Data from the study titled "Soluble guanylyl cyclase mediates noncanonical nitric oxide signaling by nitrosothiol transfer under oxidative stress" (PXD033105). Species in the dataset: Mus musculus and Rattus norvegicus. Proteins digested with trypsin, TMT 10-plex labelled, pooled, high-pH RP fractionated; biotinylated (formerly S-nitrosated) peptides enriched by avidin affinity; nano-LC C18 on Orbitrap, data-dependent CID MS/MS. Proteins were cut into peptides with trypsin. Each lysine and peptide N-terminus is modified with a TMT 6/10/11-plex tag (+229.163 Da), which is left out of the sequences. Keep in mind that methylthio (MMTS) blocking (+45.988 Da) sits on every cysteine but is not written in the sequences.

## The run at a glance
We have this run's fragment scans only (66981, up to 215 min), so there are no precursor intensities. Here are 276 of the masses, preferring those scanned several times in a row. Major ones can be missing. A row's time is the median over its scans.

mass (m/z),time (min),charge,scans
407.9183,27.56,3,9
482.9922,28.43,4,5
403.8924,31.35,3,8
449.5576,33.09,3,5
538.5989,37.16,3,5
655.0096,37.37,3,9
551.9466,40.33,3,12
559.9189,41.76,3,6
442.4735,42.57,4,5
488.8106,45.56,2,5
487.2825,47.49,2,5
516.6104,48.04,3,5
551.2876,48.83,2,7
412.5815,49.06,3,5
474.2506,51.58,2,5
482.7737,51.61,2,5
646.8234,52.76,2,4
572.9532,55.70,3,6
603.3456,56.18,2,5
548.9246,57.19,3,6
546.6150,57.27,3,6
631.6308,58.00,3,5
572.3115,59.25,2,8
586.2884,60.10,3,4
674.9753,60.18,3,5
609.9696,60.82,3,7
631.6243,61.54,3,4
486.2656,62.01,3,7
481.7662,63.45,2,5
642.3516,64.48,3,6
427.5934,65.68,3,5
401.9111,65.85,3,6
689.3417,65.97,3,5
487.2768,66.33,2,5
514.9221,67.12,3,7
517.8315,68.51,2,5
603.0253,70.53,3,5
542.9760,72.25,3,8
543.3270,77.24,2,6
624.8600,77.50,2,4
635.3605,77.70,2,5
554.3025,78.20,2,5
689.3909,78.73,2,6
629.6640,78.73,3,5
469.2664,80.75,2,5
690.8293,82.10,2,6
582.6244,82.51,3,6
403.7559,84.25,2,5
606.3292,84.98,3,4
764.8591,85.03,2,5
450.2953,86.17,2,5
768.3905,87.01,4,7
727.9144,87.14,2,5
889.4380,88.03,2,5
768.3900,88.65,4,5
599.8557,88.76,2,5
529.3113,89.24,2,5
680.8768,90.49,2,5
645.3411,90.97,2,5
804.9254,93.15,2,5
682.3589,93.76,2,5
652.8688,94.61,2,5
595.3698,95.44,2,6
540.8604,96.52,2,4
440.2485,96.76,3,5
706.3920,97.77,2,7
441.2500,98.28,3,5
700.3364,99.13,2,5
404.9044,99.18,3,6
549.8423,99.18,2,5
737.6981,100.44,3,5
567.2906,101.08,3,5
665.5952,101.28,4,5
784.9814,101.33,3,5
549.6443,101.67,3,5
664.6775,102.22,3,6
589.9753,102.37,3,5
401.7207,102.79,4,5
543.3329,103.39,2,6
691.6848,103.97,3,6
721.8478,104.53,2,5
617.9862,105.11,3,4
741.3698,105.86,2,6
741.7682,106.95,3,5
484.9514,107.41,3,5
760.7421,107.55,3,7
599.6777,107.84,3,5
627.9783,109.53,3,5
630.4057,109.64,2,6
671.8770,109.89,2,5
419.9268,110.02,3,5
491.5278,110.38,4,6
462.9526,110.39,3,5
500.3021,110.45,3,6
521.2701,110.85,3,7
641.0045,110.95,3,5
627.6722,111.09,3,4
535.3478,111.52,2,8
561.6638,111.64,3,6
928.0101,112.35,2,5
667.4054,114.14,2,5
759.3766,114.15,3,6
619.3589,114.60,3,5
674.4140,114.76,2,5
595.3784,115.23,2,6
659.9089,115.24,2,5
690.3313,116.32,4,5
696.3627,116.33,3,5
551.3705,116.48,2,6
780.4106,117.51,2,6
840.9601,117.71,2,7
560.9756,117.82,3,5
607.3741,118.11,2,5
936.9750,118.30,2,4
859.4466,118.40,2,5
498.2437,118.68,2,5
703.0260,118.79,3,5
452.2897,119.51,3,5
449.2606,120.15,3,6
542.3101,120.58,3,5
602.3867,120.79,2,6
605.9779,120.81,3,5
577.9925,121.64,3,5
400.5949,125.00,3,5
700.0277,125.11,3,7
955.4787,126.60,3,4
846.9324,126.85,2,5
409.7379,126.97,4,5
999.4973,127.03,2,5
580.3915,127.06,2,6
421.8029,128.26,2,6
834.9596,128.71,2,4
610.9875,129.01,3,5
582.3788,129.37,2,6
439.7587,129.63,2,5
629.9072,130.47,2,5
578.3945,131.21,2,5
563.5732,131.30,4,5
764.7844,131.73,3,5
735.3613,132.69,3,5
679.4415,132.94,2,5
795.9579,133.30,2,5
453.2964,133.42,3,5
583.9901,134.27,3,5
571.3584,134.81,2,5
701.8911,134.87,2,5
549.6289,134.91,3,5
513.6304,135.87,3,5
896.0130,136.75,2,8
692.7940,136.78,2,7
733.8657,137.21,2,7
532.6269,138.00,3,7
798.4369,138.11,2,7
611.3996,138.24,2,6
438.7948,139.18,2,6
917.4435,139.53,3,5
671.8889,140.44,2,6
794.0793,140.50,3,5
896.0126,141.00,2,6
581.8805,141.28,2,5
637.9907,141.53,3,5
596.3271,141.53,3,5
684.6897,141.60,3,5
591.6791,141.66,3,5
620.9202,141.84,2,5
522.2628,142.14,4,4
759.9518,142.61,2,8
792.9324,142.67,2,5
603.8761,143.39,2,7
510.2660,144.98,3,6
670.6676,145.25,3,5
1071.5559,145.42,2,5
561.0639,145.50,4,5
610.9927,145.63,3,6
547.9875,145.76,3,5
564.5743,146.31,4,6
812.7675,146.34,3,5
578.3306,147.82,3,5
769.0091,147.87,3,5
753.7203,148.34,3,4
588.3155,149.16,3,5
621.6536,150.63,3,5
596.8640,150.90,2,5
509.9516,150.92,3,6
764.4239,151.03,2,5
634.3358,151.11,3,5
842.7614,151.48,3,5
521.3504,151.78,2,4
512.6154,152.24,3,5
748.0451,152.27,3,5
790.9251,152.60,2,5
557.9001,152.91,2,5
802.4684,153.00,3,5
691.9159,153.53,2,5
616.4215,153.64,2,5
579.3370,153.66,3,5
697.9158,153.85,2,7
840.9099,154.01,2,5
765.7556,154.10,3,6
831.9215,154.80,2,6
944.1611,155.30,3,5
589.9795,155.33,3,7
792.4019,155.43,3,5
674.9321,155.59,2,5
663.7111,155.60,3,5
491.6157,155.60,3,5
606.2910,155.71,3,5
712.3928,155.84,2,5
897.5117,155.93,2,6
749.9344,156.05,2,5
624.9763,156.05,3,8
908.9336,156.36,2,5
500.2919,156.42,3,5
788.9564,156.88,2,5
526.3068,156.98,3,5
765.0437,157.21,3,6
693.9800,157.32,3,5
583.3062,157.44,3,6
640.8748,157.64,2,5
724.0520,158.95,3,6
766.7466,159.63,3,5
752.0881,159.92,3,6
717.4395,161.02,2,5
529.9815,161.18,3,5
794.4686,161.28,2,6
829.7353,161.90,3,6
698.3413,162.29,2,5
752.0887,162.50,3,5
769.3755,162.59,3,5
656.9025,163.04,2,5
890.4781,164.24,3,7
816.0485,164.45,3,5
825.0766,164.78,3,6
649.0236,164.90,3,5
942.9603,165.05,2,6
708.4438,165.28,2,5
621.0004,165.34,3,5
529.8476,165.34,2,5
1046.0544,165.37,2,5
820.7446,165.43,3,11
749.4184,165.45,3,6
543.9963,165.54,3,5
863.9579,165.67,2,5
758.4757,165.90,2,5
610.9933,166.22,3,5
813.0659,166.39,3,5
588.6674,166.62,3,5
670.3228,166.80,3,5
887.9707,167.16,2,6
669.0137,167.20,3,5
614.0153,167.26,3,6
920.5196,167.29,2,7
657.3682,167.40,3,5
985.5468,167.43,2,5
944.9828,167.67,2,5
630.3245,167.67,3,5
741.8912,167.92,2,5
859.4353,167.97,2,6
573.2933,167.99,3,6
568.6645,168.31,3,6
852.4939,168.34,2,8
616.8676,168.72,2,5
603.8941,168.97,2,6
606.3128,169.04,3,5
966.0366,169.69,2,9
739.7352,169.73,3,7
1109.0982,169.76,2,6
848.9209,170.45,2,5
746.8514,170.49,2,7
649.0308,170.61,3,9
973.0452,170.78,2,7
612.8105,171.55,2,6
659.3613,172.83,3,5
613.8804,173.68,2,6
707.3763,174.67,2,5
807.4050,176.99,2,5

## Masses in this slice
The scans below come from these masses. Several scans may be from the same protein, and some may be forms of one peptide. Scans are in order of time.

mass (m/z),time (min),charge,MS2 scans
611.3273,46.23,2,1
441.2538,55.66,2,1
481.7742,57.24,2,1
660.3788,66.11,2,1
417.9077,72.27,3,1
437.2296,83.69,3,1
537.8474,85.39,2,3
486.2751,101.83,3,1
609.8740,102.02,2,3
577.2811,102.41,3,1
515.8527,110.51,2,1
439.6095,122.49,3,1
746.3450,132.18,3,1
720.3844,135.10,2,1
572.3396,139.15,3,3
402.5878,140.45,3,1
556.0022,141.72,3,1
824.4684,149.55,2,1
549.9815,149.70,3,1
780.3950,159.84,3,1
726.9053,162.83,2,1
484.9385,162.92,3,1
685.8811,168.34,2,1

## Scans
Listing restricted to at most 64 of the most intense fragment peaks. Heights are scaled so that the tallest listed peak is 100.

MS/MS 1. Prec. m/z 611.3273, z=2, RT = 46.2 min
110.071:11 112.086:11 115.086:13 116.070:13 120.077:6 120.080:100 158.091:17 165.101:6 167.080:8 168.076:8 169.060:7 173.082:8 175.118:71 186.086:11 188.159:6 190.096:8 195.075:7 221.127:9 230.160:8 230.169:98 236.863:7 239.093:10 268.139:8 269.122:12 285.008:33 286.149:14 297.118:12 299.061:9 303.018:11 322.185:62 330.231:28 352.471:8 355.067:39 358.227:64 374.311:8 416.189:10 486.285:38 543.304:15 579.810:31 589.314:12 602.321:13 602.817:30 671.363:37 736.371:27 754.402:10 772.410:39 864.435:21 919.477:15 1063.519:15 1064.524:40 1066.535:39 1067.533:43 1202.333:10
Putative peptide: QQGQTFQR
Est. probability: 0.99
Interpreted peaks:
imm R-NH3: 112.086
imm F: 120.080
y1-NH3: 158.091
y1: 175.118
int(QG): 186.086
whole tag: 230.169
y2-NH3: 286.149
a1: 330.231
b1: 358.227
b2: 486.285
b3: 543.304
precursor-H2O++: 602.321
precursor-NH3++: 602.817
b4: 671.363
y6: 736.371
b5-H2O: 754.402
b5: 772.410
y7: 864.435
b6: 919.477

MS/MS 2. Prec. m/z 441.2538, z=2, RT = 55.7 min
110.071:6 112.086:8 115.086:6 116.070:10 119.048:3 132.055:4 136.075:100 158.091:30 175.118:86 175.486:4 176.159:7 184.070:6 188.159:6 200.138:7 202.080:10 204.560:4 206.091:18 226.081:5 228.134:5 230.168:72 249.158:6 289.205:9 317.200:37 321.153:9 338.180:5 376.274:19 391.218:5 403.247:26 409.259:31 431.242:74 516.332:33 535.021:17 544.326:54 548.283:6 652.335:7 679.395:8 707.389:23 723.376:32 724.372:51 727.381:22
Putative peptide: no reliable match

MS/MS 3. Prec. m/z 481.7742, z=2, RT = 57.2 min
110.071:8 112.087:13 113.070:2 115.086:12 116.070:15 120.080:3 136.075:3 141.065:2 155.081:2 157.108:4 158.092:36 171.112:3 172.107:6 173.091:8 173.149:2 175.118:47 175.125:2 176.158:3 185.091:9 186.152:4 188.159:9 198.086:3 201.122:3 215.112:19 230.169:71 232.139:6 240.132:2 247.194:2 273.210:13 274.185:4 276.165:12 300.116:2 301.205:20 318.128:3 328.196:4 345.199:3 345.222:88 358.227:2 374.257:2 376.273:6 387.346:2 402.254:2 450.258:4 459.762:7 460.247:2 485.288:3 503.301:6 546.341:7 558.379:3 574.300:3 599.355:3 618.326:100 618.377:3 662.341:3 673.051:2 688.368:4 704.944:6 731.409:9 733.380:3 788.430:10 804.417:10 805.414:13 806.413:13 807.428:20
Putative peptide: ATTDLGR
Est. probability: 0.99
Interpreted peaks:
imm R-NH3: 112.087
y1-H2O: 157.108
y1-NH3: 158.092
int(LG): 171.112
y1: 175.118
y2-NH3: 215.112
whole tag: 230.169
y2: 232.139
a1: 273.210
int(TTD-H2O): 300.116
b1: 301.205
int(TTD): 318.128
y3-NH3: 328.196
y3: 345.222
a2: 374.257
b2: 402.254
y4: 460.247
b3-H2O: 485.288
b3: 503.301
b4: 618.326
y6: 662.341
b5: 731.409
b6: 788.430

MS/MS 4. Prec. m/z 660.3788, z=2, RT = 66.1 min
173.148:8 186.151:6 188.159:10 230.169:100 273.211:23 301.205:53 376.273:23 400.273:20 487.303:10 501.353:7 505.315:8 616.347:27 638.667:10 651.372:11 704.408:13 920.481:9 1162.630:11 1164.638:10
Putative peptide: AVSEAQEK
Est. probability: 0.99
Interpreted peaks:
whole tag: 230.169
a1: 273.211
b1: 301.205
y1: 376.273
b2: 400.273
b3: 487.303
y2: 505.315
b4: 616.347
precursor-H2O++: 651.372
y4: 704.408
y6: 920.481

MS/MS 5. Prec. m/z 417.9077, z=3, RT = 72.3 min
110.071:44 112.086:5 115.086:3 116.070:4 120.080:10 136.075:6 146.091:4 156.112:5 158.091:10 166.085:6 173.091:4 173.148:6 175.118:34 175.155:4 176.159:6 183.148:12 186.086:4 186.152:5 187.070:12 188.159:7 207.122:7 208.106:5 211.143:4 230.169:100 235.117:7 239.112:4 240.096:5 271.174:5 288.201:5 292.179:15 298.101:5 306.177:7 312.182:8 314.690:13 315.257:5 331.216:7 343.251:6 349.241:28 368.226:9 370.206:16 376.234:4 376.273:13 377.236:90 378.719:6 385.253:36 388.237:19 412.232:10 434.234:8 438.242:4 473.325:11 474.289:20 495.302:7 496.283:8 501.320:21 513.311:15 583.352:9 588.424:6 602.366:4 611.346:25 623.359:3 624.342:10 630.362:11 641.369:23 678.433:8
Putative peptide: FPHQQPLR
Est. probability: 0.99
Interpreted peaks:
imm H: 110.071
imm R-NH3: 112.086
imm F: 120.080
y1-NH3: 158.091
y1: 175.118
int(PL-CO): 183.148
int(PH-CO): 207.122
int(PL): 211.143
whole tag: 230.169
int(PH): 235.117
y2-NH3: 271.174
y2: 288.201
b3++: 306.177
a1: 349.241
y3-NH3: 368.226
b4++: 370.206
b1: 377.236
y3: 385.253
precursor-NH3+++: 412.232
b5++: 434.234
y7++: 438.242
b2: 474.289
y4-H2O: 495.302
y4-NH3: 496.283
y4: 513.311
a3: 583.352
b3: 611.346
y5-NH3: 624.342
y5: 641.369

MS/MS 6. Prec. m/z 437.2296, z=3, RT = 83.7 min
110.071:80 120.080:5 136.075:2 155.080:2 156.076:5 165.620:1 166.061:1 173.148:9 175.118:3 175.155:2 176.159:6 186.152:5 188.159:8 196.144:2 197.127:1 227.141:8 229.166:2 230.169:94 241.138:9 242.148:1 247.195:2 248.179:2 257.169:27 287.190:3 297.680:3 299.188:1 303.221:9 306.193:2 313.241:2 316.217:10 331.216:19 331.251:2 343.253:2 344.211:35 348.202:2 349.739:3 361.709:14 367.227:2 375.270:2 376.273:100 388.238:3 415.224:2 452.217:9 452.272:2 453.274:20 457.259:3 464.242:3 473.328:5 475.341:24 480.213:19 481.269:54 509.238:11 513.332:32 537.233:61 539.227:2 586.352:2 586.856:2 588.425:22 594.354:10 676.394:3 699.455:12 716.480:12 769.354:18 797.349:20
Putative peptide: TCGPYHK
Est. probability: 0.98
Interpreted peaks:
imm H: 110.071
imm Y: 136.075
int(GP): 155.080
whole tag: 230.169
y2++: 257.169
a1: 303.221
b1: 331.216
y1: 376.273
a2: 452.217
b2: 480.213
a3: 509.238
y2: 513.332
b3: 537.233
y3: 676.394
a5: 769.354
b5: 797.349

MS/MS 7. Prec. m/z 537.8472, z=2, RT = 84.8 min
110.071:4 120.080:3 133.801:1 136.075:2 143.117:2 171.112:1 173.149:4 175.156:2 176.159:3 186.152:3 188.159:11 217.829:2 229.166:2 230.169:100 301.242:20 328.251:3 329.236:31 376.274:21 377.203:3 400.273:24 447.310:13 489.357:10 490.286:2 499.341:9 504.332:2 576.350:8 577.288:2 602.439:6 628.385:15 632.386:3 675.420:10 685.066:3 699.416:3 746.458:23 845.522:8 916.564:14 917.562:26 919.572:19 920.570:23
Putative peptide: no confident match

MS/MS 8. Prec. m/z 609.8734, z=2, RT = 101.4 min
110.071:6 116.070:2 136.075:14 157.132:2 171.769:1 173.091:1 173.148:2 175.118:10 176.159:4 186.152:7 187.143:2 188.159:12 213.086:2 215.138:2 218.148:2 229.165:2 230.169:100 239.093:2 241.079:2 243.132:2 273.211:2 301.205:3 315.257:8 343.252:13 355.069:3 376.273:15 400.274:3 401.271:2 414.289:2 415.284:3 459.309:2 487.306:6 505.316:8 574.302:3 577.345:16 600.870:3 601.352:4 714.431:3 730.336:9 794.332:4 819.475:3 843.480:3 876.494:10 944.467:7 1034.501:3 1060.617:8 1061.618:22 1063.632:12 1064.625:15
Putative peptide: LGSNIEK
Est. probability: 0.50
Runners-up: IGSNLEK (0.50)
These differ only by I and L, which have the same mass.
Interpreted peaks (best match):
whole tag: 230.169
a1: 315.257
b1: 343.252
y1: 376.273
b2: 400.274
a3: 459.309
b3: 487.306
y2: 505.316
precursor-H2O++: 600.870
b4: 601.352
b5: 714.431
y5: 819.475
b6: 843.480
y6: 876.494

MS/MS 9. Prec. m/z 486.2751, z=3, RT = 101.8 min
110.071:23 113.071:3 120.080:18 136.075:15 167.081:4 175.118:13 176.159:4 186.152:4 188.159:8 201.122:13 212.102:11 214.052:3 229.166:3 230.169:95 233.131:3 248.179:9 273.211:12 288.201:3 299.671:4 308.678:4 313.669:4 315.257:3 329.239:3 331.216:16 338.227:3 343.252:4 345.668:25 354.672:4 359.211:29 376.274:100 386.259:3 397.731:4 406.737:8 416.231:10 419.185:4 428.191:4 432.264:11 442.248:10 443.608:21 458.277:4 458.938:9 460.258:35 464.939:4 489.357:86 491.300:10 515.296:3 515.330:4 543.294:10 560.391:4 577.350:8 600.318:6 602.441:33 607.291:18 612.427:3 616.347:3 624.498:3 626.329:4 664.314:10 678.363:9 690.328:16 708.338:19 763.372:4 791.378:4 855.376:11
Putative peptide: ETM[Oxidation]TM[Oxidation]ILK
Est. probability: 0.99
Interpreted peaks:
whole tag: 230.169
a1: 331.216
b1: 359.211
y1: 376.274
a2: 432.264
b2-H2O: 442.248
b2: 460.258
precursor-CH4SO+++: 464.939
y2: 489.357
b3-CH4SO: 543.294
y3: 602.441
b3: 607.291
b4-H2O: 690.328
b4: 708.338
b5-CH4SO: 791.378
b5: 855.376

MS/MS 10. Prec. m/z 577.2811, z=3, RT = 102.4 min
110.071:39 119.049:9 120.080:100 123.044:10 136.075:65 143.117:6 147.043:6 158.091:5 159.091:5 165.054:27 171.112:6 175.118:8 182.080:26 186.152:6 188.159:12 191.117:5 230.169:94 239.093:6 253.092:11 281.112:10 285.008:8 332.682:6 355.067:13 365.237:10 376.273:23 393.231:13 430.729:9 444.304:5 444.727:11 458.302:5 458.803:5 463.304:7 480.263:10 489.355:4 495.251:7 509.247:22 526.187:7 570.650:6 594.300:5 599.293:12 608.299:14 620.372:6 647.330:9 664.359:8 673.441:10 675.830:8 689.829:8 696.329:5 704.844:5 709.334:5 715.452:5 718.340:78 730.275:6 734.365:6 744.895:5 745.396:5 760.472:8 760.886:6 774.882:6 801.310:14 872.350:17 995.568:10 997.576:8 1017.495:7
Putative peptide: YRDSHEPTYGIY
Est. probability: 0.99
Interpreted peaks:
imm H: 110.071
imm Y: 136.075
y1: 182.080
whole tag: 230.169
b3++: 332.682
a1: 365.237
b1: 393.231
b5++: 444.727
b6++: 509.247
b8-H2O++: 599.293
b8++: 608.299
b3-NH3: 647.330
b3: 664.359
b9++: 689.829
b10-H2O++: 709.334
b10++: 718.340
b4-NH3: 734.365
b11++: 774.882
b6: 1017.495

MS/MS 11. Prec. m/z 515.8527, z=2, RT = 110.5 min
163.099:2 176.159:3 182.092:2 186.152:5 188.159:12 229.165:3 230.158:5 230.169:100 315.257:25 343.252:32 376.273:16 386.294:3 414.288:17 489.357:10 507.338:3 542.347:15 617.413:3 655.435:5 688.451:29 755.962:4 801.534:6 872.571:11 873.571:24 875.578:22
Putative peptide: no reliable match

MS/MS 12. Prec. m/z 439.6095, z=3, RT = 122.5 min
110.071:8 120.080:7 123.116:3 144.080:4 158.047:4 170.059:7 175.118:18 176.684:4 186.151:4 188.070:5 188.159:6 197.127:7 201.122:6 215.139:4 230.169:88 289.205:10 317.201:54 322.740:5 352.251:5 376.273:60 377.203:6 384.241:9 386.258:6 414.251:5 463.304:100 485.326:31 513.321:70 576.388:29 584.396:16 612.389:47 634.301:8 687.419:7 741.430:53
Putative peptide: SPVVELSK
Est. probability: 0.99
Interpreted peaks:
int(PV): 197.127
int(LS): 201.122
whole tag: 230.169
a1: 289.205
b1: 317.201
y1: 376.273
a2: 386.258
b2: 414.251
y2: 463.304
a3: 485.326
b3: 513.321
y3: 576.388
a4: 584.396
b4: 612.389
y4-H2O: 687.419
b5: 741.430

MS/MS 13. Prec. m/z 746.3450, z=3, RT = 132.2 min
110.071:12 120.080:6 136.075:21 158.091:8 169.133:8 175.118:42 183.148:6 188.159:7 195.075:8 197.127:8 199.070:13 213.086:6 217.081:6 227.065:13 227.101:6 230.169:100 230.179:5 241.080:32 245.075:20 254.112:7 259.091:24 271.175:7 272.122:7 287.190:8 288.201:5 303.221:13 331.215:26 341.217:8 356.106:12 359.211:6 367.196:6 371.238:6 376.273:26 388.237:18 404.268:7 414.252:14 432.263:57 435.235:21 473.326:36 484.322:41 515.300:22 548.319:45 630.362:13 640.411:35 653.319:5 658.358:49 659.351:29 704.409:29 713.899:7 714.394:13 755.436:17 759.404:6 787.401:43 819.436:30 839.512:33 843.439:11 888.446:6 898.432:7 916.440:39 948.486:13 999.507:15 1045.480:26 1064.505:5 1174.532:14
Putative peptide: TTPEEEEEDEDGVIM[Oxidation]IR
Est. probability: 0.99
Interpreted peaks:
y1-NH3: 158.091
y1: 175.118
int(ED-CO): 217.081
int(ED-H2O): 227.065
int(PE): 227.101
whole tag: 230.169
int(EE-H2O): 241.080
int(ED): 245.075
int(EE): 259.091
y2-NH3: 271.175
int(DGV): 272.122
y2: 288.201
a1: 303.221
b1: 331.215
y3-CH4SO: 371.238
a2: 404.268
b2-H2O: 414.252
b2: 432.263
y3: 435.235
y4-CH4SO: 484.322
y4: 548.319
y5-NH3: 630.362
y6-CH4SO: 640.411
b4: 658.358
y6: 704.409
y7-CH4SO: 755.436
a5: 759.404
b5: 787.401
y7: 819.436
a6: 888.446
b6-H2O: 898.432
b6: 916.440
y8: 948.486
y9-CH4SO: 999.507
b7: 1045.480
b8: 1174.532

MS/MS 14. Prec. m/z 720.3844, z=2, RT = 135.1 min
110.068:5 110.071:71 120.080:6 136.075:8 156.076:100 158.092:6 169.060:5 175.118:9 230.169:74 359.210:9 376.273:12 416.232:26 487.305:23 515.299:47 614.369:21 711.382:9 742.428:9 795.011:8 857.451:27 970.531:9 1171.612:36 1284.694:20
Putative peptide: EGVVQDLSGGIH
Est. probability: 0.99
Interpreted peaks:
imm H: 110.071
y1: 156.076
whole tag: 230.169
b1: 359.210
b2: 416.232
a3: 487.305
b3: 515.299
b4: 614.369
precursor-H2O++: 711.382
b5: 742.428
b6: 857.451
b7: 970.531
b10: 1171.612
b11: 1284.694

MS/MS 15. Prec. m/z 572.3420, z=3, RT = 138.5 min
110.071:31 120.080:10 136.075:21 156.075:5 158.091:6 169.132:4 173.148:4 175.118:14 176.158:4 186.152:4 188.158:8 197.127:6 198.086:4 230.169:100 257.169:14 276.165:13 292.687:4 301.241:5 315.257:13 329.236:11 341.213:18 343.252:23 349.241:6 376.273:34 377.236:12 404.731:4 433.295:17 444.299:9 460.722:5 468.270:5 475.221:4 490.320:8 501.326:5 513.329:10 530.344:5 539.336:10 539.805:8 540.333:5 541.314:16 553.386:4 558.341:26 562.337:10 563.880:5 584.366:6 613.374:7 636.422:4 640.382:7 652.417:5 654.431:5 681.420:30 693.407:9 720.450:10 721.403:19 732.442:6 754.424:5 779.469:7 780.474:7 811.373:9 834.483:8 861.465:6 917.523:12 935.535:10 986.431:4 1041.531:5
Putative peptide: ITNYLTVPAHK
Est. probability: 0.99
Interpreted peaks:
imm H: 110.071
imm Y: 136.075
int(VP-CO): 169.132
int(VP): 197.127
whole tag: 230.169
y2++: 257.169
y3++: 292.687
a1: 315.257
y4++: 341.213
b1: 343.252
y1: 376.273
b2: 444.299
y2: 513.329
a3: 530.344
b3-H2O: 540.333
b3-NH3: 541.314
b3: 558.341
y3: 584.366
y4: 681.420
a4: 693.407
b4: 721.403
b5: 834.483
b6-H2O: 917.523
b6: 935.535

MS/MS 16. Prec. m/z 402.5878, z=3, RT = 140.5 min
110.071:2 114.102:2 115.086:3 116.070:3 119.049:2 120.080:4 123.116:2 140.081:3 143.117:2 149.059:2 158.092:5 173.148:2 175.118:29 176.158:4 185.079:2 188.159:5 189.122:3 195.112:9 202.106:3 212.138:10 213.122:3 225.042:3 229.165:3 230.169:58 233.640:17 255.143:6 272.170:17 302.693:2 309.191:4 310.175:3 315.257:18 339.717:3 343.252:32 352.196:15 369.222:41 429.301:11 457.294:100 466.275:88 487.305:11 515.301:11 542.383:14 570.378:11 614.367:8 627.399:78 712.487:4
Putative peptide: INIGLPPPR
Est. probability: 0.99
Interpreted peaks:
y1-NH3: 158.092
y1: 175.118
int(PP): 195.112
whole tag: 230.169
y4++: 233.640
y2-NH3: 255.143
y2: 272.170
a1: 315.257
b1: 343.252
y3-NH3: 352.196
y3: 369.222
a2: 429.301
b2: 457.294
y4: 466.275
a3: 542.383
b3: 570.378
b4: 627.399

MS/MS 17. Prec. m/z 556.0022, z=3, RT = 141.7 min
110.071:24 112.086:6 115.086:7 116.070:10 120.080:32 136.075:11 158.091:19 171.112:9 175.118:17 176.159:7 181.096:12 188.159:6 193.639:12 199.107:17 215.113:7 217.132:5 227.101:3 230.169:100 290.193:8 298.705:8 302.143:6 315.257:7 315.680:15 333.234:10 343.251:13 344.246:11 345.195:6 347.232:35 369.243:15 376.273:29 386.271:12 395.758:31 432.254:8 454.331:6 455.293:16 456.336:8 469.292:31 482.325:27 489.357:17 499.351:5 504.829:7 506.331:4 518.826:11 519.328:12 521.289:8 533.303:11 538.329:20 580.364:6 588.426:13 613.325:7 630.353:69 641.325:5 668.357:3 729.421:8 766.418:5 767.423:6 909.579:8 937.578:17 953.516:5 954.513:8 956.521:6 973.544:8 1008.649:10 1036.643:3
Putative peptide: RLPPPFVPTLSGR
Est. probability: 0.99
Interpreted peaks:
imm R-NH3: 112.086
imm F: 120.080
y1-NH3: 158.091
int(PT-CO): 171.112
y1: 175.118
int(PT-H2O): 181.096
b1++: 193.639
int(PT): 199.107
y2-NH3: 215.113
whole tag: 230.169
b3-NH3++: 290.193
b3++: 298.705
y3-NH3: 302.143
y6++: 315.680
b4++: 347.232
b1: 386.271
b5++: 395.758
y4: 432.254
b6++: 469.292
b2-NH3: 482.325
b2: 499.351
b7++: 518.826
b7++ 13C: 519.328
y5: 533.303
y6-NH3: 613.325
y6: 630.353
y7: 729.421
a6: 909.579
b6: 937.578
y9-NH3: 956.521
y9: 973.544
a7: 1008.649
b7: 1036.643

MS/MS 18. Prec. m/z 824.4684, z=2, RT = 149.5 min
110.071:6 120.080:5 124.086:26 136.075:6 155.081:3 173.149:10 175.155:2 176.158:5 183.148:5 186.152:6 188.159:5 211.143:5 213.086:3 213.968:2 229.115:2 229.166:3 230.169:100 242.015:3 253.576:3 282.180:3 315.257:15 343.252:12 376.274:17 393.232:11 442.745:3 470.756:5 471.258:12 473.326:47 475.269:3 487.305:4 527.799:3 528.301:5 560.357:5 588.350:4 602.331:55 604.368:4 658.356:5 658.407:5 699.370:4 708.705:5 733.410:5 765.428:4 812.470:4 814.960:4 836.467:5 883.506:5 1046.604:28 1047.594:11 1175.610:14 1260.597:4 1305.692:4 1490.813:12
Putative peptide: IGSDPLAYEPK
Est. probability: 0.99
Interpreted peaks:
imm Y: 136.075
int(PL-CO): 183.148
int(PL): 211.143
int(DP): 213.086
whole tag: 230.169
int(PLA): 282.180
a1: 315.257
b1: 343.252
y1: 376.274
y2: 473.326
b3: 487.305
b4: 602.331
y4: 765.428
b6: 812.470
y5: 836.467
b7: 883.506
y7: 1046.604
b9: 1175.610
y10: 1305.692

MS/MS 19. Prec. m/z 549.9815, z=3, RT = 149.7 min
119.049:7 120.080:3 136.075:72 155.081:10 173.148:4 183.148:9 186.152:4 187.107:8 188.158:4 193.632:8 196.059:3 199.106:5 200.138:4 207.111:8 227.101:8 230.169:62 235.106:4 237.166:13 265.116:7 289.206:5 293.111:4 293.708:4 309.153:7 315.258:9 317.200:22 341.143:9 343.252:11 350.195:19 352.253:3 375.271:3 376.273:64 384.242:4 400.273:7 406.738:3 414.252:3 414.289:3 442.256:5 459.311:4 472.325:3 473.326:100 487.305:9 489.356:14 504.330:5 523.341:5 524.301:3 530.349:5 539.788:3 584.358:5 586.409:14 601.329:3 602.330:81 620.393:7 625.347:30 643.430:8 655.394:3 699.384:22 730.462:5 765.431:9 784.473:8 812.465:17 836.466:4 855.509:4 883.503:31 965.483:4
The same neutral mass as scan 18, in a different charge state and at about the same time. The peaks in common include scan 18's b3, b4, b6, b7, y1, y2, y4 and y5.
Putative peptide: IGSDPLAYEPK
Est. probability: 0.99
Interpreted peaks:
imm Y: 136.075
int(EP-CO): 199.106
int(AY-CO): 207.111
int(EP): 227.101
whole tag: 230.169
int(AY): 235.106
y2++: 237.166
int(YE-CO): 265.116
int(YE): 293.111
a1: 315.258
b1: 343.252
y1: 376.273
b2: 400.273
a3: 459.311
y2: 473.326
b3: 487.305
y3-H2O: 584.358
b4: 602.330
b5: 699.384
y4: 765.431
a6: 784.473
b6: 812.465
y5: 836.466
a7: 855.509
b7: 883.503

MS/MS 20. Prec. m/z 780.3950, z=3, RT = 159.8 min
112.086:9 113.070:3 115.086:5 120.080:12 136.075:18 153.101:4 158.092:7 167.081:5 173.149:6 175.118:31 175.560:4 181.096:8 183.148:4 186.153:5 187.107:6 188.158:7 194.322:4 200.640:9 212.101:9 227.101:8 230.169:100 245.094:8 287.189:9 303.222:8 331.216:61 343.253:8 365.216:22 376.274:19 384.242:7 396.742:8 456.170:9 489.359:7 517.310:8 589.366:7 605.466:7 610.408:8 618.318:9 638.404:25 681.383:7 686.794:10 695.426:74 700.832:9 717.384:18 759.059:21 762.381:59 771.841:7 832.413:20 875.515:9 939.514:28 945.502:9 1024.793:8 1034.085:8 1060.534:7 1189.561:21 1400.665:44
Putative peptide: TPPLGPM[Oxidation]PNEDIDVSNLER
Est. probability: 0.99
Interpreted peaks:
imm R-NH3: 112.086
y1-NH3: 158.092
y1: 175.118
int(VS): 187.107
int(PN): 212.101
whole tag: 230.169
int(PM[Oxidation]): 245.094
a1: 303.222
b1: 331.216
int(PPLG): 365.216
int(PNED): 456.170
a4: 610.408
y5: 618.318
b4: 638.404
b5: 695.426
y12++: 700.832
y6: 717.384
precursor-CH4SO+++: 759.059
y7: 832.413
b7-CH4SO: 875.515
b7: 939.514
y8: 945.502
y9: 1060.534
y10: 1189.561
y12: 1400.665

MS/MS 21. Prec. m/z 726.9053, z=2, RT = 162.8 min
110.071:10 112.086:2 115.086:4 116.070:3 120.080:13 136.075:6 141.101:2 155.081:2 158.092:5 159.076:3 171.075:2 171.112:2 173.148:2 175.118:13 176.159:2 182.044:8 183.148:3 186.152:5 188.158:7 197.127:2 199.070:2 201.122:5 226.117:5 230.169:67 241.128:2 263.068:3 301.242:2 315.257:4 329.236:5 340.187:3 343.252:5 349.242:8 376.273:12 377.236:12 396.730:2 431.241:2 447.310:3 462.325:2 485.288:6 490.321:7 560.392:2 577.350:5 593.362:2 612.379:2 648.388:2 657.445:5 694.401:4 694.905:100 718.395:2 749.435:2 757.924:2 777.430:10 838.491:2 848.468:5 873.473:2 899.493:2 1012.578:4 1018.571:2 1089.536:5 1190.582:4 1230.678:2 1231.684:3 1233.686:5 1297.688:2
Putative peptide: FLSAEAIGIM[Oxidation]R
Est. probability: 0.99
Interpreted peaks:
imm R-NH3: 112.086
imm F: 120.080
y1-NH3: 158.092
y1: 175.118
whole tag: 230.169
a1: 349.242
b1: 377.236
a2: 462.325
b2: 490.321
b3: 577.350
y6-CH4SO: 612.379
b4: 648.388
precursor-CH4SO++: 694.905
precursor-NH3++: 718.395
a5: 749.435
b5: 777.430
b6: 848.468
y9-CH4SO: 899.493
y10-CH4SO: 1012.578
b8: 1018.571

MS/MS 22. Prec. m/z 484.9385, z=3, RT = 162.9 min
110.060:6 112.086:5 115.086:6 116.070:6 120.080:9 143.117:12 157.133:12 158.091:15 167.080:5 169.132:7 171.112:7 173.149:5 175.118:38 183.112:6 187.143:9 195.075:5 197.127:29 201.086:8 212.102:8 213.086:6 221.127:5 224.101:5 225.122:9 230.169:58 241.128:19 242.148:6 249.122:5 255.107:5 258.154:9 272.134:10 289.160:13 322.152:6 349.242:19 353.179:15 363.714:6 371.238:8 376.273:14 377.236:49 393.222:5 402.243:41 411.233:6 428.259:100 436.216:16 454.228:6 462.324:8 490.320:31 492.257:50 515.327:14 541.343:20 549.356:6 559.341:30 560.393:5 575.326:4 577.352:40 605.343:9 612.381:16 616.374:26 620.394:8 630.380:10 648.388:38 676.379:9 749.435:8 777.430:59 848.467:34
The same neutral mass as scan 21, in a different charge state and at about the same time. The peaks in common include that scan's b1, b2, b3, b4, b5, b6 and y1.
Putative peptide: FLSAEAIGIM[Oxidation]R
Est. probability: 0.99
Interpreted peaks:
imm R-NH3: 112.086
imm F: 120.080
int(IG-CO): 143.117
y1-NH3: 158.091
int(IG): 171.112
y1: 175.118
int(AE): 201.086
whole tag: 230.169
int(AIG): 242.148
y2-CH4SO: 258.154
y2: 322.152
a1: 349.242
y3-CH4SO: 371.238
b1: 377.236
y4-CH4SO: 428.259
a2: 462.324
b2: 490.320
y4: 492.257
y5-CH4SO: 541.343
a3: 549.356
b3-H2O: 559.341
b3: 577.352
y5: 605.343
y6-CH4SO: 612.381
a4: 620.394
b4-H2O: 630.380
b4: 648.388
y6: 676.379
a5: 749.435
b5: 777.430
b6: 848.467

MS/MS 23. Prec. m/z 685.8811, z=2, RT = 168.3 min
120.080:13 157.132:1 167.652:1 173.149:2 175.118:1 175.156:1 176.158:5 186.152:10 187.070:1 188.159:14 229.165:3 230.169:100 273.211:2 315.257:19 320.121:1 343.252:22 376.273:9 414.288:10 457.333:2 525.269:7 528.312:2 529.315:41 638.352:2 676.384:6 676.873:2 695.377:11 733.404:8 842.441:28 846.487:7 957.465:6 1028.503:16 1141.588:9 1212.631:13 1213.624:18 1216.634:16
Putative peptide: IADFGLCK
Est. probability: 0.99
Interpreted peaks:
imm F: 120.080
int(AD): 187.070
whole tag: 230.169
a1: 315.257
int(DFG): 320.121
b1: 343.252
y1: 376.273
b2: 414.288
y2: 525.269
b3: 529.315
y3: 638.352
b4: 676.384
precursor-H2O++: 676.873
y4: 695.377
b5: 733.404
y5: 842.441
b6: 846.487
y6: 957.465
y7: 1028.503

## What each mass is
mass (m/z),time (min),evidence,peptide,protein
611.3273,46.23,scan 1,QQGQTFQR,Pkn1
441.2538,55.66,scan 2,unlabelled,-
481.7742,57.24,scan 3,ATTDLGR,Pkn1
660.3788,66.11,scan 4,AVSEAQEK,Pkn1
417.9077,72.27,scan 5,FPHQQPLR,Mrpl38
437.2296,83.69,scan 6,TCGPYHK,Mrpl38
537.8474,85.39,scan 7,unlabelled,-
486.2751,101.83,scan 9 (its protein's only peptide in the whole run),ETM[Oxidation]TM[Oxidation]ILK,Rps6ka3 (rests on one peptide)
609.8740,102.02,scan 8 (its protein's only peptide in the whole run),LGSNIEK (I or L uncertain),Pou5f2 (or a close relative) (rests on one peptide)
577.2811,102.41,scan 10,YRDSHEPTYGIY,Mrpl38
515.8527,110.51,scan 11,unlabelled,-
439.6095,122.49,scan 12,SPVVELSK,Grk2
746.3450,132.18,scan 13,TTPEEEEEDEDGVIM[Oxidation]IR,Slc9a1
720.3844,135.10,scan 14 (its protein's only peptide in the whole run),EGVVQDLSGGIH,St3gal5 (rests on one peptide)
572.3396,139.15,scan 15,ITNYLTVPAHK,Slc9a1
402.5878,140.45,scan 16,INIGLPPPR,Mrpl38
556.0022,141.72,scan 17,RLPPPFVPTLSGR,Pkn1
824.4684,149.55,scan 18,IGSDPLAYEPK,Slc9a1
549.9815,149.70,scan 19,IGSDPLAYEPK,Slc9a1
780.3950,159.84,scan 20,TPPLGPM[Oxidation]PNEDIDVSNLER,Mrpl38
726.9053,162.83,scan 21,FLSAEAIGIM[Oxidation]R,Pkn1
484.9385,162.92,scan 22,FLSAEAIGIM[Oxidation]R,Pkn1
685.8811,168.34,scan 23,IADFGLCK,Pkn1 (or a close relative)

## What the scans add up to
- Scans 1, 3, 4, 17, 21, 22 and 23: 6 peptides of Serine/threonine-protein kinase N1 (Pkn1, Q63433, Rattus norvegicus). These scans cover residues 62-68, 252-259, 500-507, 760-767, 841-851 and 890-902 of its 946 residues. 1 of the peptides could also come from a close relative.
- Scans 5, 6, 10, 16 and 20: 5 peptides of Large ribosomal subunit protein mL38 (Mrpl38, Q5PQN9, Rattus norvegicus). These scans cover residues 29-47, 88-96, 142-148, 357-364 and 369-380 of its 380 residues.
- Scans 13, 15, 18 and 19: 3 peptides of Sodium/hydrogen exchanger 1 (Slc9a1, P26431, Rattus norvegicus). These scans cover residues 684-694, 705-715 and 754-770 of its 820 residues.